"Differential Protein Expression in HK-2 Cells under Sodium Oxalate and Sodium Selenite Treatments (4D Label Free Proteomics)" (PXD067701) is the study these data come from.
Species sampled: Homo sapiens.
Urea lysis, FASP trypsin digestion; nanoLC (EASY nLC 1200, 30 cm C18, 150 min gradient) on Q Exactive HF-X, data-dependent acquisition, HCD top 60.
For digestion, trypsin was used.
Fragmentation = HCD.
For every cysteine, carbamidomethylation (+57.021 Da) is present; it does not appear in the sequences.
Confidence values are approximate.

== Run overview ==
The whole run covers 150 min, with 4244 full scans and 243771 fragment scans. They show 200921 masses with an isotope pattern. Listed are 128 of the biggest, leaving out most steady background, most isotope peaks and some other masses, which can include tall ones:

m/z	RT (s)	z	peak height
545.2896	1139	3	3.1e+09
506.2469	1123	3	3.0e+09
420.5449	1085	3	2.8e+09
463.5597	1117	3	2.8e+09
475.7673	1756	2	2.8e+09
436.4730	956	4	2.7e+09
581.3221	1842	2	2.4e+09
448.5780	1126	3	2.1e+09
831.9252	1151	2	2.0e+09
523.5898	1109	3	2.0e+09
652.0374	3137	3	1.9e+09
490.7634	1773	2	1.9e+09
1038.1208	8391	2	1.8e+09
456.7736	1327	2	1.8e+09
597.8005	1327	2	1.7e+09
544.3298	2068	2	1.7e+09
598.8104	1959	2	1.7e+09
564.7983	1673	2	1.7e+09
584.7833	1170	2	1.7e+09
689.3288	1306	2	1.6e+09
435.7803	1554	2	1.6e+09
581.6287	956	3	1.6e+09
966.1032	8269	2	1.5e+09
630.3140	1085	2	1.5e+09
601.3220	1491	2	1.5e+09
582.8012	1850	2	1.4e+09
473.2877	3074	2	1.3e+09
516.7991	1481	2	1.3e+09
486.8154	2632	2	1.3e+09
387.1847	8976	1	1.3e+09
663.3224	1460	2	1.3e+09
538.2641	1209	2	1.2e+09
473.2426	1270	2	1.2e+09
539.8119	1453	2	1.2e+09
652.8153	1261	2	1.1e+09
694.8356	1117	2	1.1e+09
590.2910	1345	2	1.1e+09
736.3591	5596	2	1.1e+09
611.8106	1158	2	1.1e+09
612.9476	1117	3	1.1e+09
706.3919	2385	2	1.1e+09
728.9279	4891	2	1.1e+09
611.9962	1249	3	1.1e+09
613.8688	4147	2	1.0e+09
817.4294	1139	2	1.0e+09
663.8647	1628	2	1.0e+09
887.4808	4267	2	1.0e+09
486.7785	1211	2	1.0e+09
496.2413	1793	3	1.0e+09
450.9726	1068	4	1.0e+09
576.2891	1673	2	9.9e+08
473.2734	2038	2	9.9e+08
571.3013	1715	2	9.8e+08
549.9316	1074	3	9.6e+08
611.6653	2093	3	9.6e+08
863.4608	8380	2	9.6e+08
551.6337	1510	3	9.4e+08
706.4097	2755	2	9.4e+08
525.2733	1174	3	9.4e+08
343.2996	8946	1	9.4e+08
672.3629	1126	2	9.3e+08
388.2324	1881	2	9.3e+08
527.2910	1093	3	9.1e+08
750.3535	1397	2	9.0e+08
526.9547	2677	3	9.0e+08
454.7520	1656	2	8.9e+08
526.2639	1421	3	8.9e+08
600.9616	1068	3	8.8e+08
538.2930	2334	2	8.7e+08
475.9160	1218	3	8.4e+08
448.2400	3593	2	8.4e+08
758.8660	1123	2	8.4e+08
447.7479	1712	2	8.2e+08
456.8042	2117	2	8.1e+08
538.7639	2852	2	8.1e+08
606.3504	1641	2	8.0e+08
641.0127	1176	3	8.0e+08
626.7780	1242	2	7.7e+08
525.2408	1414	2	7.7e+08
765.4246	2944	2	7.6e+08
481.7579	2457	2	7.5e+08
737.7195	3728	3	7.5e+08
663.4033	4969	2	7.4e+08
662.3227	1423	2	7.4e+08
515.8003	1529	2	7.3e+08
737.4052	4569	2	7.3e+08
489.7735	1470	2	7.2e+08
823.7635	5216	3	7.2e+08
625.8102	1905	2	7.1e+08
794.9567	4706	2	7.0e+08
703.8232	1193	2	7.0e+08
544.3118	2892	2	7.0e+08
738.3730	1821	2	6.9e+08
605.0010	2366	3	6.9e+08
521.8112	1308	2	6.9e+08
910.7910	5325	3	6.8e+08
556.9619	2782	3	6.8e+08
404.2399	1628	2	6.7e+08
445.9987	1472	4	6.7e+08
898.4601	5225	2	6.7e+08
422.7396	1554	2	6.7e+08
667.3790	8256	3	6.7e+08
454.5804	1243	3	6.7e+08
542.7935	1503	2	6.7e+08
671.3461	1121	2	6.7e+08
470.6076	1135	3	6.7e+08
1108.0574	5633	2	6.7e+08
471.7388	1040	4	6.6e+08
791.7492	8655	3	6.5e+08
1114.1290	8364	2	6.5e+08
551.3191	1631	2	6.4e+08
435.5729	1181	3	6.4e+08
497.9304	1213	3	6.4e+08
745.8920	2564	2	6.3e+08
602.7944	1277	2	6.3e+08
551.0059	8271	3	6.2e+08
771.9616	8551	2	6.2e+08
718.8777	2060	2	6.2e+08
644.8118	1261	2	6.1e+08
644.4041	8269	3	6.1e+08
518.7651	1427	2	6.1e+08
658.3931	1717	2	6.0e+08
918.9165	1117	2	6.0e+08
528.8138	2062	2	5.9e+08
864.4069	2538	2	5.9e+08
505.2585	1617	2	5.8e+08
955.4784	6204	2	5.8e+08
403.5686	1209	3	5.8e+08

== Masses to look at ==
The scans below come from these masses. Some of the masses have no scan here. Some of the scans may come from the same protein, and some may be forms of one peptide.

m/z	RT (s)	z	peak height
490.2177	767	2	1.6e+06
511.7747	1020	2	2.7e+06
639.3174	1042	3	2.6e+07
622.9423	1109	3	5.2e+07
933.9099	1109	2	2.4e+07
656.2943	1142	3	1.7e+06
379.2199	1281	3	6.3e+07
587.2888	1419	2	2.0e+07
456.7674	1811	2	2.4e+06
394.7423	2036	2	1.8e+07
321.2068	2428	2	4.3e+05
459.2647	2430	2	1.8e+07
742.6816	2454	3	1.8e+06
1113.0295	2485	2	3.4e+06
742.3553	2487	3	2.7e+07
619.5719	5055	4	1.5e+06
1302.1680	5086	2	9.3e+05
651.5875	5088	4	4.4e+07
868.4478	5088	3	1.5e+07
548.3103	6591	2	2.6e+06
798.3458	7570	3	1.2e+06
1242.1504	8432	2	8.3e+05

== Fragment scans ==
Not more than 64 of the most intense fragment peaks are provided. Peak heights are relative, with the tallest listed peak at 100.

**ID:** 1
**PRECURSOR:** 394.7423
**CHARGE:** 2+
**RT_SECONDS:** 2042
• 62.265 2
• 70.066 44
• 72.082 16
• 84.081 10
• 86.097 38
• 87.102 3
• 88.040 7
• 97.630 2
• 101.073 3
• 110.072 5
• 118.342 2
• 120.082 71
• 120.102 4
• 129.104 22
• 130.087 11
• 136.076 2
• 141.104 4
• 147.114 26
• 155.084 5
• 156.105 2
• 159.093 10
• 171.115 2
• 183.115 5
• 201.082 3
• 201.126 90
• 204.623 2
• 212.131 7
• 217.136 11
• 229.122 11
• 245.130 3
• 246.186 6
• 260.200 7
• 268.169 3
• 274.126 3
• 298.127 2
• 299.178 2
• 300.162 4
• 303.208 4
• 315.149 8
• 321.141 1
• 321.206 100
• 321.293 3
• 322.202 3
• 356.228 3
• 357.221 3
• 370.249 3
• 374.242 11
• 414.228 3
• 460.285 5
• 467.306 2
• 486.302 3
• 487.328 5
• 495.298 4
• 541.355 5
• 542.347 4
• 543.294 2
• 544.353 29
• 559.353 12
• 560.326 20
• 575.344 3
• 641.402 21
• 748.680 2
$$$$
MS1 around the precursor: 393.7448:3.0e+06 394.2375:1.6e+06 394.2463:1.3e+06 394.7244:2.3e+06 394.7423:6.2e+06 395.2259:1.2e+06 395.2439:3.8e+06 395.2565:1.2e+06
Fragment annotation: 147.11 y1, 246.19 y2, 303.21 y3, 374.24 y4, 487.33 y5, 544.35 y6, 641.40 y7, 321.21 y7(2+), 245.13 b2, 543.29 b6, 129.10 y1-18, 130.09 y1-17, 357.22 y4-17, 217.14 a2, 155.08 PG internal, 171.12 GL internal, 268.17 PGL internal, 495.30 PGLAGV internal, 70.07 immonium P, 72.08 immonium V, 84.08 immonium K-17, 86.10 immonium L/I, 120.08 immonium F, 87.10 immonium L/I M+1
Candidate: FPGLAGVK
Probability: 0.99
Source protein: Thioredoxin domain-containing protein 5 (TXNDC5, Q8NBS9)

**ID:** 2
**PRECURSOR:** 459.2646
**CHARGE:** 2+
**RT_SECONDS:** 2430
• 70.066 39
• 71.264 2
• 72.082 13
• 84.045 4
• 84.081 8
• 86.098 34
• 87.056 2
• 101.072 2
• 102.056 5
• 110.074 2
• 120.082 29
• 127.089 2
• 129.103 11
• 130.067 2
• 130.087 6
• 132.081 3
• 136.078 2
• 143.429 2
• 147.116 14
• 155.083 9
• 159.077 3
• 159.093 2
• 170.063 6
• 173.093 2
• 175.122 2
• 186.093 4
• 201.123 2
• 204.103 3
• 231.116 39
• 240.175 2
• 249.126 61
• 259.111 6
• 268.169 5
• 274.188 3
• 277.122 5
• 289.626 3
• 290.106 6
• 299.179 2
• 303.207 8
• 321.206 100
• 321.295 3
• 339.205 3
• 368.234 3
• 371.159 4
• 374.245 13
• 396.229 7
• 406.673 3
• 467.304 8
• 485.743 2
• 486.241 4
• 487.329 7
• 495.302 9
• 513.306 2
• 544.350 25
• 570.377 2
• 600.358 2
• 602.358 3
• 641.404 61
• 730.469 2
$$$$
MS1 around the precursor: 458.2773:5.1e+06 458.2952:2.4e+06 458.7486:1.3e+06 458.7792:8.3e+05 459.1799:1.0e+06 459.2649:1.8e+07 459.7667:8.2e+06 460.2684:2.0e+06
Compared with scan 1, the neutral mass is about 129.04 Da heavier. The peaks in common include that scan's y1, y3, y4, y5, y6, y7 and y7(2+).
Fragment annotation: 147.12 y1, 303.21 y3, 374.25 y4, 487.33 y5, 544.35 y6, 641.40 y7, 321.21 y7(2+), 277.12 b2, 129.10 y1-18, 130.09 y1-17, 259.11 b2-18, 102.06 a1, 249.13 a2, 127.09 PG-28 internal, 155.08 PG internal, 268.17 PGL internal, 339.21 PGLA internal, 396.23 PGLAG internal, 495.30 PGLAGV internal, 70.07 immonium P, 72.08 immonium V, 84.05 immonium E-18, 84.08 immonium K-17, 86.10 immonium L/I, 120.08 immonium F
Candidate: EFPGLAGVK
Probability: 0.99
Source protein: Thioredoxin domain-containing protein 5 (TXNDC5, Q8NBS9)

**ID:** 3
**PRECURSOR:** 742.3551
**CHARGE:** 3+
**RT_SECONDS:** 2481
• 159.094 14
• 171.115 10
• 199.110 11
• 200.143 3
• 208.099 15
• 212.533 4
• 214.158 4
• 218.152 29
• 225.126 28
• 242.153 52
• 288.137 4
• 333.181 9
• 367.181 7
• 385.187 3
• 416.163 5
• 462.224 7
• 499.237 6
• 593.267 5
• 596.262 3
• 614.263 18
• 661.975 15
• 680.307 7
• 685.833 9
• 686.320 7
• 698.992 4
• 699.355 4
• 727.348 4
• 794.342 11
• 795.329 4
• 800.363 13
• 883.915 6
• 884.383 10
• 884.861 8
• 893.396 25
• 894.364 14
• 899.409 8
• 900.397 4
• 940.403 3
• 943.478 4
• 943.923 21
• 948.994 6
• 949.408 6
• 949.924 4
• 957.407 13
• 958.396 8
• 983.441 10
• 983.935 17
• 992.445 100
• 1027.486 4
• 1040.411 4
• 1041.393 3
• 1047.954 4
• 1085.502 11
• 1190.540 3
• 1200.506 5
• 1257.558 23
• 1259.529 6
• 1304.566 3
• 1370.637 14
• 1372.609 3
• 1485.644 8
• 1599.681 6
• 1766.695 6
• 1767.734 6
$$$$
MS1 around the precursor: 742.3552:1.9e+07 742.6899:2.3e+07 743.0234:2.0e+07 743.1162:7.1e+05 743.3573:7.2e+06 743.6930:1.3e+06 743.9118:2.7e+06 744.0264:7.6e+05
Fragment annotation: 218.15 y2, 333.18 y3, 462.22 y4, 593.27 y5, 680.31 y6, 794.34 y7, 957.41 y8, 1085.50 y9, 1257.56 y11, 1370.64 y12, 685.83 y12(2+), 1485.64 y13, 1599.68 y14, 800.36 y14(2+), 893.40 y15(2+), 943.92 y16(2+), 992.45 y17(2+), 242.15 b2, 200.14 y2-18, 884.38 y15-18(2+), 983.44 y17-18(2+), 983.94 y17-17(2+), 1047.95 y18-17(2+), 225.13 b2-17, 214.16 a2, 171.12 LG internal, 199.11 PT internal, 288.14 TW internal, 416.16 WND internal, 499.24 PTWN internal, 614.26 PTWND internal, 727.35 PTWNDL internal, 159.09 immonium W
Candidate: LQPTWNDLGDKYNSMEDAK
Probability: 0.99
Source protein: Thioredoxin domain-containing protein 5 (TXNDC5, Q8NBS9)

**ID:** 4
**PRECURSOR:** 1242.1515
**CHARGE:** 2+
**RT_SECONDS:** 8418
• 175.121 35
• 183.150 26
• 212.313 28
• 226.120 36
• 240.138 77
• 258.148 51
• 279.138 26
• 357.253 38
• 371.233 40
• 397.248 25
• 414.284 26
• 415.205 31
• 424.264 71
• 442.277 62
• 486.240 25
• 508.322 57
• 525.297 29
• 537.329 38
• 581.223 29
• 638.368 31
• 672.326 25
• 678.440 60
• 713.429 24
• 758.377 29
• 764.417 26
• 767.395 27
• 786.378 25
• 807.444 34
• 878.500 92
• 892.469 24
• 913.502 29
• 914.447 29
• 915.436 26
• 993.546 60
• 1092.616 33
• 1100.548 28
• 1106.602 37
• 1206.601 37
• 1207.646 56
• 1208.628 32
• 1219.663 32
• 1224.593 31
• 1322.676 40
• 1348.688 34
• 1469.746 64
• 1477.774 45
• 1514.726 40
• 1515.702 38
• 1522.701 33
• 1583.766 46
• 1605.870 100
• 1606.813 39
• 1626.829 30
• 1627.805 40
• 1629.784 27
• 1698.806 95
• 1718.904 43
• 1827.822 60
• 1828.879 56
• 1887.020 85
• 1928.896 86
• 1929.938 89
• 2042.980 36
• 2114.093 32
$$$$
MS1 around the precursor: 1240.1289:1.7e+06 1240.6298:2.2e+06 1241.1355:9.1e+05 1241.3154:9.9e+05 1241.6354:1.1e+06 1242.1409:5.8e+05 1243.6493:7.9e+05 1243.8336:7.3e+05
Fragment annotation: 508.32 y4, 878.50 y8, 1092.62 y10, 1207.65 y11, 1322.68 y12, 1469.75 y13, 1583.77 y14, 1698.81 y15, 914.45 y16(2+), 1928.90 y17, 258.15 b3, 371.23 b4, 240.14 b3-18, 537.33 b6-18
Candidate: GTVLALTEN(+0.98)NFDDTIAEGITFIK
Probability: 0.65
Lower-ranked matches: GTVLALTENN(+0.98)FDDTIAEGITFIK - 0.30
The doubt is over which residue is modified.
Source protein: Thioredoxin domain-containing protein 5 (TXNDC5, Q8NBS9)

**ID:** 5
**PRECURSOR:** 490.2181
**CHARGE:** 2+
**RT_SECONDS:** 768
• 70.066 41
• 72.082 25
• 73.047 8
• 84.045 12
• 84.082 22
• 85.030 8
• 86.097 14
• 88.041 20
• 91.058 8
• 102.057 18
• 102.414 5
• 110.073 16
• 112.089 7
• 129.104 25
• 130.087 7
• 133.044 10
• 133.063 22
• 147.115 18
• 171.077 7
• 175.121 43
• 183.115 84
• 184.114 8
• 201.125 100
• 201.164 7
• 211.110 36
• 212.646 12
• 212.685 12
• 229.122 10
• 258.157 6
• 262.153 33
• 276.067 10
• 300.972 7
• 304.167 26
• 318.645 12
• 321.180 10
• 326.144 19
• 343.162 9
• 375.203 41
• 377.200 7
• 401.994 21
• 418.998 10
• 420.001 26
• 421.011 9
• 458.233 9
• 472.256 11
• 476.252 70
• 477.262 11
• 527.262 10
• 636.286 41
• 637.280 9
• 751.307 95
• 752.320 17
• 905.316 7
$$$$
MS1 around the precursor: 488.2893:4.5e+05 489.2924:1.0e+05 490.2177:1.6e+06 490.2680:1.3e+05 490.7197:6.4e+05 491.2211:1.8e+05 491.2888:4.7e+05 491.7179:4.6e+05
Fragment annotation: 175.12 y1, 304.17 y2, 375.20 y3, 476.25 y4, 636.29 y5, 318.65 y5(2+), 751.31 y6, 229.12 b2, 458.23 y4-18, 211.11 b2-18, 326.14 b3-18, 102.06 a1, 201.13 a2, 276.07 DC internal, 72.08 immonium V, 84.05 immonium E-18, 88.04 immonium D, 112.09 immonium R-17, 133.04 immonium C(cam)
Candidate: EVDCTAER
Probability: 0.99
Source protein: Thioredoxin domain-containing protein 5 (TXNDC5, Q8NBS9)

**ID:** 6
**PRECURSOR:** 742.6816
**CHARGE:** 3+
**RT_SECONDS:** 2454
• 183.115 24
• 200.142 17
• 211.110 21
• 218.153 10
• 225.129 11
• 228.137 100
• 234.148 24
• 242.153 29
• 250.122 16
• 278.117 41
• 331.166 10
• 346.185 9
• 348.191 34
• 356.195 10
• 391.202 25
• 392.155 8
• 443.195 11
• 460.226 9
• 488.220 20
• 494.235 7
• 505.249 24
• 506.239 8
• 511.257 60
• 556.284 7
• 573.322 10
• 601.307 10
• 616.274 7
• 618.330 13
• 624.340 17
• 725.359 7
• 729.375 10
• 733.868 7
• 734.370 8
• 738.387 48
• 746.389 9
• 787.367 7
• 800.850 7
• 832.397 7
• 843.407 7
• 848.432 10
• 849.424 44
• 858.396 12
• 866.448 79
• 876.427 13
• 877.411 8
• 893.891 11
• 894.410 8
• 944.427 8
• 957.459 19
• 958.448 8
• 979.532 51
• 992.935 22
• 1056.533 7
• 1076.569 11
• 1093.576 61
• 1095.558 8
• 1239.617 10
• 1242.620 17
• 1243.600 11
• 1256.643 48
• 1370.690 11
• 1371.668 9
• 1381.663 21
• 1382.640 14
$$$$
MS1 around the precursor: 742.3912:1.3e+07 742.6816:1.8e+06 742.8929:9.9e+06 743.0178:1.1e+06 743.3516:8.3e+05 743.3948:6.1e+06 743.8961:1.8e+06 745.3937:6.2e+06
Fragment annotation: 218.15 y2, 800.85 y14(2+), 893.89 y15(2+), 944.43 y16(2+), 992.94 y17(2+), 242.15 b2, 200.14 y2-18, 225.13 b2-17
Candidate: LQPTWN(+0.98)DLGDKYNSMEDAK
Probability: 0.30
Lower-ranked matches: LQPTWNDLGDKYN(+0.98)SMEDAK - 0.20; none of these - 0.50
The doubt is over which residue is modified.
Source protein: Thioredoxin domain-containing protein 5 (TXNDC5, Q8NBS9), if the peptide is right

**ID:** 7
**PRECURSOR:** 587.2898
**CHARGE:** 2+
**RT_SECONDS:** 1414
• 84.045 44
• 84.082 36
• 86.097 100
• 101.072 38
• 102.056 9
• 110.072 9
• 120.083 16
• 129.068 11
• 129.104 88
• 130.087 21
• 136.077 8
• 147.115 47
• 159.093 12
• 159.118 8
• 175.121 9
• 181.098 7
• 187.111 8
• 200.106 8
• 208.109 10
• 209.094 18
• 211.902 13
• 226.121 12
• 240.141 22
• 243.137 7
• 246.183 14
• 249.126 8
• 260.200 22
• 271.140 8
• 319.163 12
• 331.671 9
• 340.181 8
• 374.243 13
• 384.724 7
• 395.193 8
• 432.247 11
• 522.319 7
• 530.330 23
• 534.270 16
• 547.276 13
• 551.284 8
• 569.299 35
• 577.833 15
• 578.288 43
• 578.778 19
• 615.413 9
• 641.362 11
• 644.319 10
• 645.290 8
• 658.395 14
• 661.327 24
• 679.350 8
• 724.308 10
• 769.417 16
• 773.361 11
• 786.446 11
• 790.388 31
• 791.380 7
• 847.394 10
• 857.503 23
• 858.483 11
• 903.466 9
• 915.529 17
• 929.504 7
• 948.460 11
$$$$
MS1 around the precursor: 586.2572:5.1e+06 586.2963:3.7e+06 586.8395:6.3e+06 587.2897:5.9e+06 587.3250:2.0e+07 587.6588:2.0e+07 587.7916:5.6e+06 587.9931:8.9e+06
Fragment annotation: 147.12 y1, 319.16 y3, 432.25 y4, 547.28 y5, 661.33 y6, 847.39 y7, 948.46 y8, 226.12 b2, 129.10 y1-18, 130.09 y1-17, 208.11 b2-18, 209.09 b2-17, 724.31 b6-18, 101.07 a1, 578.29 prec-18(2+), 578.78 prec-17(2+), 84.05 immonium Q-17, 84.08 immonium K-17, 86.10 immonium L/I, 159.09 immonium W
Candidate: QPTWNDLGDK
Probability: 0.99
Source protein: Thioredoxin domain-containing protein 5 (TXNDC5, Q8NBS9)

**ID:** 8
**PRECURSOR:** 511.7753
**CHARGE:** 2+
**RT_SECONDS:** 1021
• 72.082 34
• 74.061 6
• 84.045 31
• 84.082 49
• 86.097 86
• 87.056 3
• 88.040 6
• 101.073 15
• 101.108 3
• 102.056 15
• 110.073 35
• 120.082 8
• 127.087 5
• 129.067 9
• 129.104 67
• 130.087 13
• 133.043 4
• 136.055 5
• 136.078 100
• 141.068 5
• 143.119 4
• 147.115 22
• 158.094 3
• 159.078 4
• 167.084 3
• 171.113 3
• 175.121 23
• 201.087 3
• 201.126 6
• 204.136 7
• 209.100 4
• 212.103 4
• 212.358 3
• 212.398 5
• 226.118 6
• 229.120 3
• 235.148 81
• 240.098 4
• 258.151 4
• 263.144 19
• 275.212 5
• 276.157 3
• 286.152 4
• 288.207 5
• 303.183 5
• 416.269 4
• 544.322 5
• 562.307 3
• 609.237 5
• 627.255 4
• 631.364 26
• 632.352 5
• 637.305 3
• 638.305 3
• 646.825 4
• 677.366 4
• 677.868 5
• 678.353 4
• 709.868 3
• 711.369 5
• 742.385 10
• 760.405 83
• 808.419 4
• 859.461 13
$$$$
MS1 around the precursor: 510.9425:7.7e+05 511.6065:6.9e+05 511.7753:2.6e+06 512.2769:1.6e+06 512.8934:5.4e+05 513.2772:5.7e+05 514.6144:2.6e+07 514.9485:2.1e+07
Fragment annotation: 175.12 y1, 303.18 y2, 416.27 y3, 544.32 y4, 631.36 y5, 760.41 y6, 859.46 y7, 263.14 b2, 158.09 y1-17, 286.15 y2-17, 742.39 y6-18, 235.15 a2, 201.13 VE-28 internal, 229.12 VE internal, 72.08 immonium V, 84.05 immonium E-18, 86.10 immonium L/I, 101.07 immonium Q, 102.06 immonium E, 136.08 immonium Y
Candidate: YVESQLQR
Probability: 0.99
Source protein: Thioredoxin domain-containing protein 5 (TXNDC5, Q8NBS9)

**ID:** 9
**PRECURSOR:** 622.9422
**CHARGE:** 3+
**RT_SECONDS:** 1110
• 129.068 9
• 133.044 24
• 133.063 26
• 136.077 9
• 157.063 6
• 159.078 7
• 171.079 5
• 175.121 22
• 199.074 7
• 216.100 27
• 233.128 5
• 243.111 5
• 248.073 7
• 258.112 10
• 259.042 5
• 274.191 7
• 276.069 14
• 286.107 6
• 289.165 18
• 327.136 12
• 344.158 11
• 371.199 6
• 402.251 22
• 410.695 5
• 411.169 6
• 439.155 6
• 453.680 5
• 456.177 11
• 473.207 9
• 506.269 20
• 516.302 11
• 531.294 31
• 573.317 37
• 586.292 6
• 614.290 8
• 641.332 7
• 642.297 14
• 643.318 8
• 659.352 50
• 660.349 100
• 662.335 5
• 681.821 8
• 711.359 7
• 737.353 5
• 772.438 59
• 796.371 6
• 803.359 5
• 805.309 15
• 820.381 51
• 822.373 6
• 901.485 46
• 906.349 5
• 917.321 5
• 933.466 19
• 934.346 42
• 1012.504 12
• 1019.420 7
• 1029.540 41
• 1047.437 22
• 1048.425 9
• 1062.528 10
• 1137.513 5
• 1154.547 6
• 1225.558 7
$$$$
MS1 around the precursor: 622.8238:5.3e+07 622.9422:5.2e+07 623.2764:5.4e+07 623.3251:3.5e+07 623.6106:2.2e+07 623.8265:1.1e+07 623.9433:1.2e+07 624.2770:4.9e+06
Fragment annotation: 175.12 y1, 274.19 y2, 402.25 y3, 516.30 y4, 573.32 y5, 660.35 y6, 820.38 y7, 410.70 y7(2+), 933.47 y8, 681.82 y11(2+), 796.37 y13(2+), 276.07 b2, 805.31 b6, 934.35 b7, 1047.44 b8, 643.32 y6-17, 803.36 y7-17, 917.32 b7-17, 248.07 a2, 906.35 a7, 243.11 NQ internal, 133.04 immonium C(cam), 136.08 immonium Y
Candidate: DCTQHYELCSGNQVR
Probability: 0.99
Source protein: Thioredoxin domain-containing protein 5 (TXNDC5, Q8NBS9)

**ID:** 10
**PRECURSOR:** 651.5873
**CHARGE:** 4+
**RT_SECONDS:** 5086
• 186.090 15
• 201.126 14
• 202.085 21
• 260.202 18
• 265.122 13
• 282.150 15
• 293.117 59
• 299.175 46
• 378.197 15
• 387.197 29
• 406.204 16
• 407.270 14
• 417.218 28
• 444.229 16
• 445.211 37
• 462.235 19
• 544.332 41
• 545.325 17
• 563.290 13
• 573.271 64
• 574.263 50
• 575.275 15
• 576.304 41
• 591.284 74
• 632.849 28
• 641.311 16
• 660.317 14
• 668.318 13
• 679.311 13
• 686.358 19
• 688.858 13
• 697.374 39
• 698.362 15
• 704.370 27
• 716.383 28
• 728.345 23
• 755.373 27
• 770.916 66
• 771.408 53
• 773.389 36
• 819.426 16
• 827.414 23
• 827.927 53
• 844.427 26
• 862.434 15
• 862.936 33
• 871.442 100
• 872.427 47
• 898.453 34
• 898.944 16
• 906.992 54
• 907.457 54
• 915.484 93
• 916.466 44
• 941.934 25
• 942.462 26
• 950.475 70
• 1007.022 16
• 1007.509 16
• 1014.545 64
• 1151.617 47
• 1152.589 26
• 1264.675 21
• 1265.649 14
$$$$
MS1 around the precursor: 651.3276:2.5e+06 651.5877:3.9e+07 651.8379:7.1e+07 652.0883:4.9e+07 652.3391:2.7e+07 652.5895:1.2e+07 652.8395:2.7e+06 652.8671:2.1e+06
Fragment annotation: 260.20 y2, 407.27 y3, 544.33 y4, 716.38 y6, 844.43 y7, 282.15 y7(3+), 915.48 y8, 1014.55 y9, 1151.62 y10, 576.30 y10(2+), 1264.68 y11, 632.85 y11(2+), 697.37 y12(2+), 770.92 y13(2+), 827.93 y14(2+), 871.44 y15(2+), 950.48 y17(2+), 1007.02 y18(2+), 186.09 b2, 299.18 b3, 462.24 b4, 591.28 b5, 704.37 b6, 862.43 b8, 698.36 y6-18, 827.41 y7-17, 898.45 y8-17, 688.86 y12-17(2+), 819.43 y14-17(2+), 862.94 y15-17(2+), 444.23 b4-18, 445.21 b4-17, 573.27 b5-18, 574.26 b5-17, 686.36 b6-18, 773.39 b7-18, 563.29 a5, 201.13 LS internal, 202.09 SN internal, 265.12 YE-28 internal, 293.12 YE internal, 406.20 LYE internal
Candidate: QGLYELSASNFELHVAQGDHFIK
Probability: 0.99
Source protein: Thioredoxin domain-containing protein 5 (TXNDC5, Q8NBS9)

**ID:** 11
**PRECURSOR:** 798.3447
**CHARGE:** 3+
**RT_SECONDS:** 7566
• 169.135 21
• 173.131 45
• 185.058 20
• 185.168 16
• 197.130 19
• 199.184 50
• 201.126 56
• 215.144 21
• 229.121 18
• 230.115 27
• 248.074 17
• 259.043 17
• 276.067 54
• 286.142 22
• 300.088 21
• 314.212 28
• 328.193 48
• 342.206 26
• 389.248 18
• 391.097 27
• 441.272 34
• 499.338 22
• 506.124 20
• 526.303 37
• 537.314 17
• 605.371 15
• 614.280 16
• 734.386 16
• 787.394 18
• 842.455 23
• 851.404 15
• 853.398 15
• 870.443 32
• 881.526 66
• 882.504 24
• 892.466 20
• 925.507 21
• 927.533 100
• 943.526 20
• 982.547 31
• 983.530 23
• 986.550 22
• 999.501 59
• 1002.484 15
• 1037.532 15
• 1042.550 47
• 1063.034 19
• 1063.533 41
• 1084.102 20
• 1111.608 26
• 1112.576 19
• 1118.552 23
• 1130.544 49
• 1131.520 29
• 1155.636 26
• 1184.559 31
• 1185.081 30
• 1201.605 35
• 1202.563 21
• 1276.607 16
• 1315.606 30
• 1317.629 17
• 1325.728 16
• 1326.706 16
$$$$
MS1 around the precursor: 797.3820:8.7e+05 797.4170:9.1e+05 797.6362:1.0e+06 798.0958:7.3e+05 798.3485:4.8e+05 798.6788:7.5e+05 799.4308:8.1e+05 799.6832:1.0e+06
Fragment annotation: 526.30 y4, 999.50 y8, 1130.54 y9, 851.40 y15(2+), 276.07 b2, 391.10 b3, 506.12 b4, 1184.56 y10-17, 248.07 a2
Candidate: DCDDWESGLNAMECALHLEK
Probability: 0.90
Source protein: Ferritin heavy chain (FTH1, P02794)

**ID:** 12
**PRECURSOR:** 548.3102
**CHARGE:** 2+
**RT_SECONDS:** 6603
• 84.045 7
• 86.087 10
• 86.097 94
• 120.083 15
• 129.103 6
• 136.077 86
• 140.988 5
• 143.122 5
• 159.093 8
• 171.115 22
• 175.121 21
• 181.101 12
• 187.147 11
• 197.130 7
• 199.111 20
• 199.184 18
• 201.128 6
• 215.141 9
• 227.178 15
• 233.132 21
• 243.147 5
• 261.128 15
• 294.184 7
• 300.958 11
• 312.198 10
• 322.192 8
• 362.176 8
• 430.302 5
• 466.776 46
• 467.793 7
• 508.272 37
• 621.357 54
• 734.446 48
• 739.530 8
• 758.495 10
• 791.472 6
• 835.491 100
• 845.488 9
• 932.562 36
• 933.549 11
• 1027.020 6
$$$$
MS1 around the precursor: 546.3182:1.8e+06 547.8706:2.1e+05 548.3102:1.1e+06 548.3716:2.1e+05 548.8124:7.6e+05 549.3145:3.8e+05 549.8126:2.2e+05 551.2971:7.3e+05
Fragment annotation: 175.12 y1, 322.19 y2, 508.27 y3, 621.36 y4, 734.45 y5, 835.49 y6, 932.56 y7, 466.78 y7(2+), 261.13 b2, 362.18 b3, 233.13 a2, 171.12 PT-28 internal, 181.10 PT-18 internal, 187.15 TL-28 internal, 197.13 TL-18 internal, 199.11 PT internal, 199.18 LL-28 internal, 215.14 TL internal, 227.18 LL internal, 294.18 PTL-18 internal, 312.20 PTL internal, 86.10 immonium L/I, 120.08 immonium F, 136.08 immonium Y, 159.09 immonium W
Candidate: YPTLLWFR
Probability: 0.99
Source protein: Thioredoxin domain-containing protein 5 (TXNDC5, Q8NBS9)

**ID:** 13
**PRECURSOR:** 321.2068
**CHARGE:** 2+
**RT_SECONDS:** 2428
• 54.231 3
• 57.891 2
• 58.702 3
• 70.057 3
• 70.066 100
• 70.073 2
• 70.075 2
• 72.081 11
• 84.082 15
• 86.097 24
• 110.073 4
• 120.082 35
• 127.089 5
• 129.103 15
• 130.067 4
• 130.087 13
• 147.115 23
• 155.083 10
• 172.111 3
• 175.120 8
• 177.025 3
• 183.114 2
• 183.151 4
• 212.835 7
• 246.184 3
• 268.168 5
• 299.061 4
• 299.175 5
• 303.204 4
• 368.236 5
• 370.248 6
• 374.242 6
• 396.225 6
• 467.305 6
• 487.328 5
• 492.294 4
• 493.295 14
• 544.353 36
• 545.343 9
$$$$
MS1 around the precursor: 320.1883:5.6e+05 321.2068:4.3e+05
Against scan 1, the neutral mass is about 147.07 Da lighter. The peaks in common include that scan's y1, y2, y3, y4, y5 and y6. Moved by the same mass: that scan's b6 to 396.23 (b5 here).
Fragment annotation: 147.12 y1, 246.18 y2, 303.20 y3, 374.24 y4, 487.33 y5, 544.35 y6, 155.08 b2, 268.17 b3, 396.23 b5, 129.10 y1-18, 130.09 y1-17, 127.09 a2, 368.24 a5, 299.18 GLAG internal, 70.07 immonium P, 72.08 immonium V, 84.08 immonium K-17, 86.10 immonium L/I
Candidate: PGLAGVK
Probability: 0.99
Source protein: Thioredoxin domain-containing protein 5 (TXNDC5, Q8NBS9)

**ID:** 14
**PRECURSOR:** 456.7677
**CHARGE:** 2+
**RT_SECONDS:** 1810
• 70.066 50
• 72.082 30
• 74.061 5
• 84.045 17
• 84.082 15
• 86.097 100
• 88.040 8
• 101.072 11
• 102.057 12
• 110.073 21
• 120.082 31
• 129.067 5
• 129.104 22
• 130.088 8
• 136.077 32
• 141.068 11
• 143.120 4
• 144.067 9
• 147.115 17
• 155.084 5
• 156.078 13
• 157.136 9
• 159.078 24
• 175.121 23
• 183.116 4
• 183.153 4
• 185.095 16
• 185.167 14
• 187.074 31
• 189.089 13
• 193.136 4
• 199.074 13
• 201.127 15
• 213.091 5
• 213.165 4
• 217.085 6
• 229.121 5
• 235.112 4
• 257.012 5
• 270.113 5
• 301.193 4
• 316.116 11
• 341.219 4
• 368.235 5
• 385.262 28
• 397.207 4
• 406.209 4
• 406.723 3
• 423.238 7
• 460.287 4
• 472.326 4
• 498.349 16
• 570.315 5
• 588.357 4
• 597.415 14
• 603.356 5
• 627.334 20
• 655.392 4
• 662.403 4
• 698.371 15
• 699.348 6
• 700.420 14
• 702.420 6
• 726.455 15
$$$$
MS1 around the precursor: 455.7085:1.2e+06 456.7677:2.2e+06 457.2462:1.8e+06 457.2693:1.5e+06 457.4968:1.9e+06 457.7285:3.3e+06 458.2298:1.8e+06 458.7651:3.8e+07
Fragment annotation: 175.12 y1, 385.26 y3, 498.35 y4, 597.42 y5, 726.46 y6, 187.07 b2, 316.12 b3, 368.24 y3-17, 159.08 a2, 201.13 EV-28 internal, 229.12 EV internal, 70.07 immonium P, 72.08 immonium V, 84.05 immonium E-18, 86.10 immonium L/I, 102.06 immonium E
Candidate: GEEVIPLR
Probability: 0.98
Source protein: La-related protein 7 (LARP7, Q4G0J3)

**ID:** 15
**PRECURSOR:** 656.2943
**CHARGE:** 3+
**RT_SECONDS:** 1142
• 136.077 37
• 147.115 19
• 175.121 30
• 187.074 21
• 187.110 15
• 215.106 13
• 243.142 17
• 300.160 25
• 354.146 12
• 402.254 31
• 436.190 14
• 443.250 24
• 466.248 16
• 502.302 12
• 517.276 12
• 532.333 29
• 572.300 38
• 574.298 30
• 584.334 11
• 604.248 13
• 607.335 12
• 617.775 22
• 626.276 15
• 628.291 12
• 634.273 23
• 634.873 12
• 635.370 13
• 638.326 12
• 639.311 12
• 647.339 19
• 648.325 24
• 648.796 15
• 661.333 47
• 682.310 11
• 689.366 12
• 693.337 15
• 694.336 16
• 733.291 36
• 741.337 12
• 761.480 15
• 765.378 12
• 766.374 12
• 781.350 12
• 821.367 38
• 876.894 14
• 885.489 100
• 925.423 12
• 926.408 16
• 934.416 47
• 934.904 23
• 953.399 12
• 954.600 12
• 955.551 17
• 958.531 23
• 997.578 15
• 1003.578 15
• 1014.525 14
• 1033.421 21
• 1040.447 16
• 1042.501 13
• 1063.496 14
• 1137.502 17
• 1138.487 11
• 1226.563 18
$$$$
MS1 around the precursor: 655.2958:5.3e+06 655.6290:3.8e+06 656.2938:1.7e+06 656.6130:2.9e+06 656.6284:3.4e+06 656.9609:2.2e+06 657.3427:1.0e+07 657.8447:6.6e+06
Fragment annotation: 175.12 y1, 402.25 y3, 517.28 y4, 574.30 y5, 661.33 y6, 821.37 y7, 1063.50 y9, 1226.56 y10, 682.31 y11(2+), 876.89 y14(2+), 215.11 b2, 604.25 b5, 1033.42 b8, 187.11 a2, 136.08 immonium Y
Candidate: VDCTQHYELCSGN(+0.98)QVR
Probability: 0.95
Source protein: Thioredoxin domain-containing protein 5 (TXNDC5, Q8NBS9)

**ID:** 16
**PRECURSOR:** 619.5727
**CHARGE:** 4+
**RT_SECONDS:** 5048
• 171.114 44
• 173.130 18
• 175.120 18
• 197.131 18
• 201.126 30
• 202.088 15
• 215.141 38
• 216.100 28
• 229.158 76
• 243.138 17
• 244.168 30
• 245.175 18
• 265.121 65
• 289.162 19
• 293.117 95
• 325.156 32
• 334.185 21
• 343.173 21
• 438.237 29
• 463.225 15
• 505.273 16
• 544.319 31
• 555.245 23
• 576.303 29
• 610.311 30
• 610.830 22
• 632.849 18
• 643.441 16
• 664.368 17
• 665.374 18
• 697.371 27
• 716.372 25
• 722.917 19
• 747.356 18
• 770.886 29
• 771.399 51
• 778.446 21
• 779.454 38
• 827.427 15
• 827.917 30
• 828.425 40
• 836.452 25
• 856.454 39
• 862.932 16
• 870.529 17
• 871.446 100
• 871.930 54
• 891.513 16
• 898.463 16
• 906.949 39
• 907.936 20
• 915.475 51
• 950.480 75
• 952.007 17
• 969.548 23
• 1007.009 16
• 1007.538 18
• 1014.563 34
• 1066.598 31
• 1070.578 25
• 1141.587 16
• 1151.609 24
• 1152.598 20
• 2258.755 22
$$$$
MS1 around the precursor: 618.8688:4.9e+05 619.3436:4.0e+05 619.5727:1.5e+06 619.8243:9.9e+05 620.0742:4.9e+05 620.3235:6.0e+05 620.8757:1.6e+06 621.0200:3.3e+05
Relative to scan 10, this peptide measures about 128.06 Da lighter. The peaks in common include that scan's y8, y10, y11(2+), y12(2+), y14(2+), y15(2+), y17(2+) and y18(2+). Shifted by that mass: scan 10's b3 to 171.11 (b2 here), b5 to 463.23 (b4 here), b6 to 576.30 (b5 here).
Fragment annotation: 544.32 y4, 716.37 y6, 915.48 y8, 1151.61 y10, 632.85 y11(2+), 697.37 y12(2+), 770.89 y13(2+), 827.92 y14(2+), 871.45 y15(2+), 906.95 y16(2+), 950.48 y17(2+), 1007.01 y18(2+), 171.11 b2, 463.23 b4, 576.30 b5, 862.93 y15-17(2+), 871.93 b16-17(2+), 828.43 y14(2+) M+1
Candidate: GLYELSASNFELHVAQGDHFIK
Probability: 0.99
Source protein: Thioredoxin domain-containing protein 5 (TXNDC5, Q8NBS9)

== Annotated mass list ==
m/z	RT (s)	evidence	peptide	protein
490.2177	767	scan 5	EVDCTAER	TXNDC5
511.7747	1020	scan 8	YVESQLQR	TXNDC5
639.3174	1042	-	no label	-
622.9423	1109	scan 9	DCTQHYELCSGNQVR	TXNDC5
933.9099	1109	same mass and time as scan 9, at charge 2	DCTQHYELCSGNQVR	TXNDC5
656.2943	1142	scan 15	VDCTQHYELCSGN(+0.98)QVR	TXNDC5
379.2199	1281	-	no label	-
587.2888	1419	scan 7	QPTWNDLGDK	TXNDC5
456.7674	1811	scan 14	GEEVIPLR	LARP7
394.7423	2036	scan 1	FPGLAGVK	TXNDC5
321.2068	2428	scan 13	PGLAGVK	TXNDC5
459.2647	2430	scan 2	EFPGLAGVK	TXNDC5
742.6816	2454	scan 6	LQPTWN(+0.98)DLGDKYNSMEDAK (only a guess)	TXNDC5, if the peptide is right
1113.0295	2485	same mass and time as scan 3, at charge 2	LQPTWNDLGDKYNSMEDAK	TXNDC5
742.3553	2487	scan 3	LQPTWNDLGDKYNSMEDAK	TXNDC5
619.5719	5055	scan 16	GLYELSASNFELHVAQGDHFIK	TXNDC5
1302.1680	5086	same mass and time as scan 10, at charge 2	QGLYELSASNFELHVAQGDHFIK	TXNDC5
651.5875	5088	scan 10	QGLYELSASNFELHVAQGDHFIK	TXNDC5
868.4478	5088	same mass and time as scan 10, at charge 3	QGLYELSASNFELHVAQGDHFIK	TXNDC5
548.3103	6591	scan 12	YPTLLWFR	TXNDC5
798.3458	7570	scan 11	DCDDWESGLNAMECALHLEK	FTH1
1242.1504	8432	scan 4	GTVLALTEN(+0.98)NFDDTIAEGITFIK (site uncertain)	TXNDC5

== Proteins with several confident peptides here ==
- Scans 1, 2, 3, 4, 5, 7, 8, 9, 10, 12, 13, 15 and 16: 13 peptides of Thioredoxin domain-containing protein 5 (TXNDC5, Q8NBS9). These scans cover residues 95-113, 189-211, 245-260, 262-269, 289-296, 322-344, 367-375 and 378-385 of its 432 residues. Scan 6 may belong here too.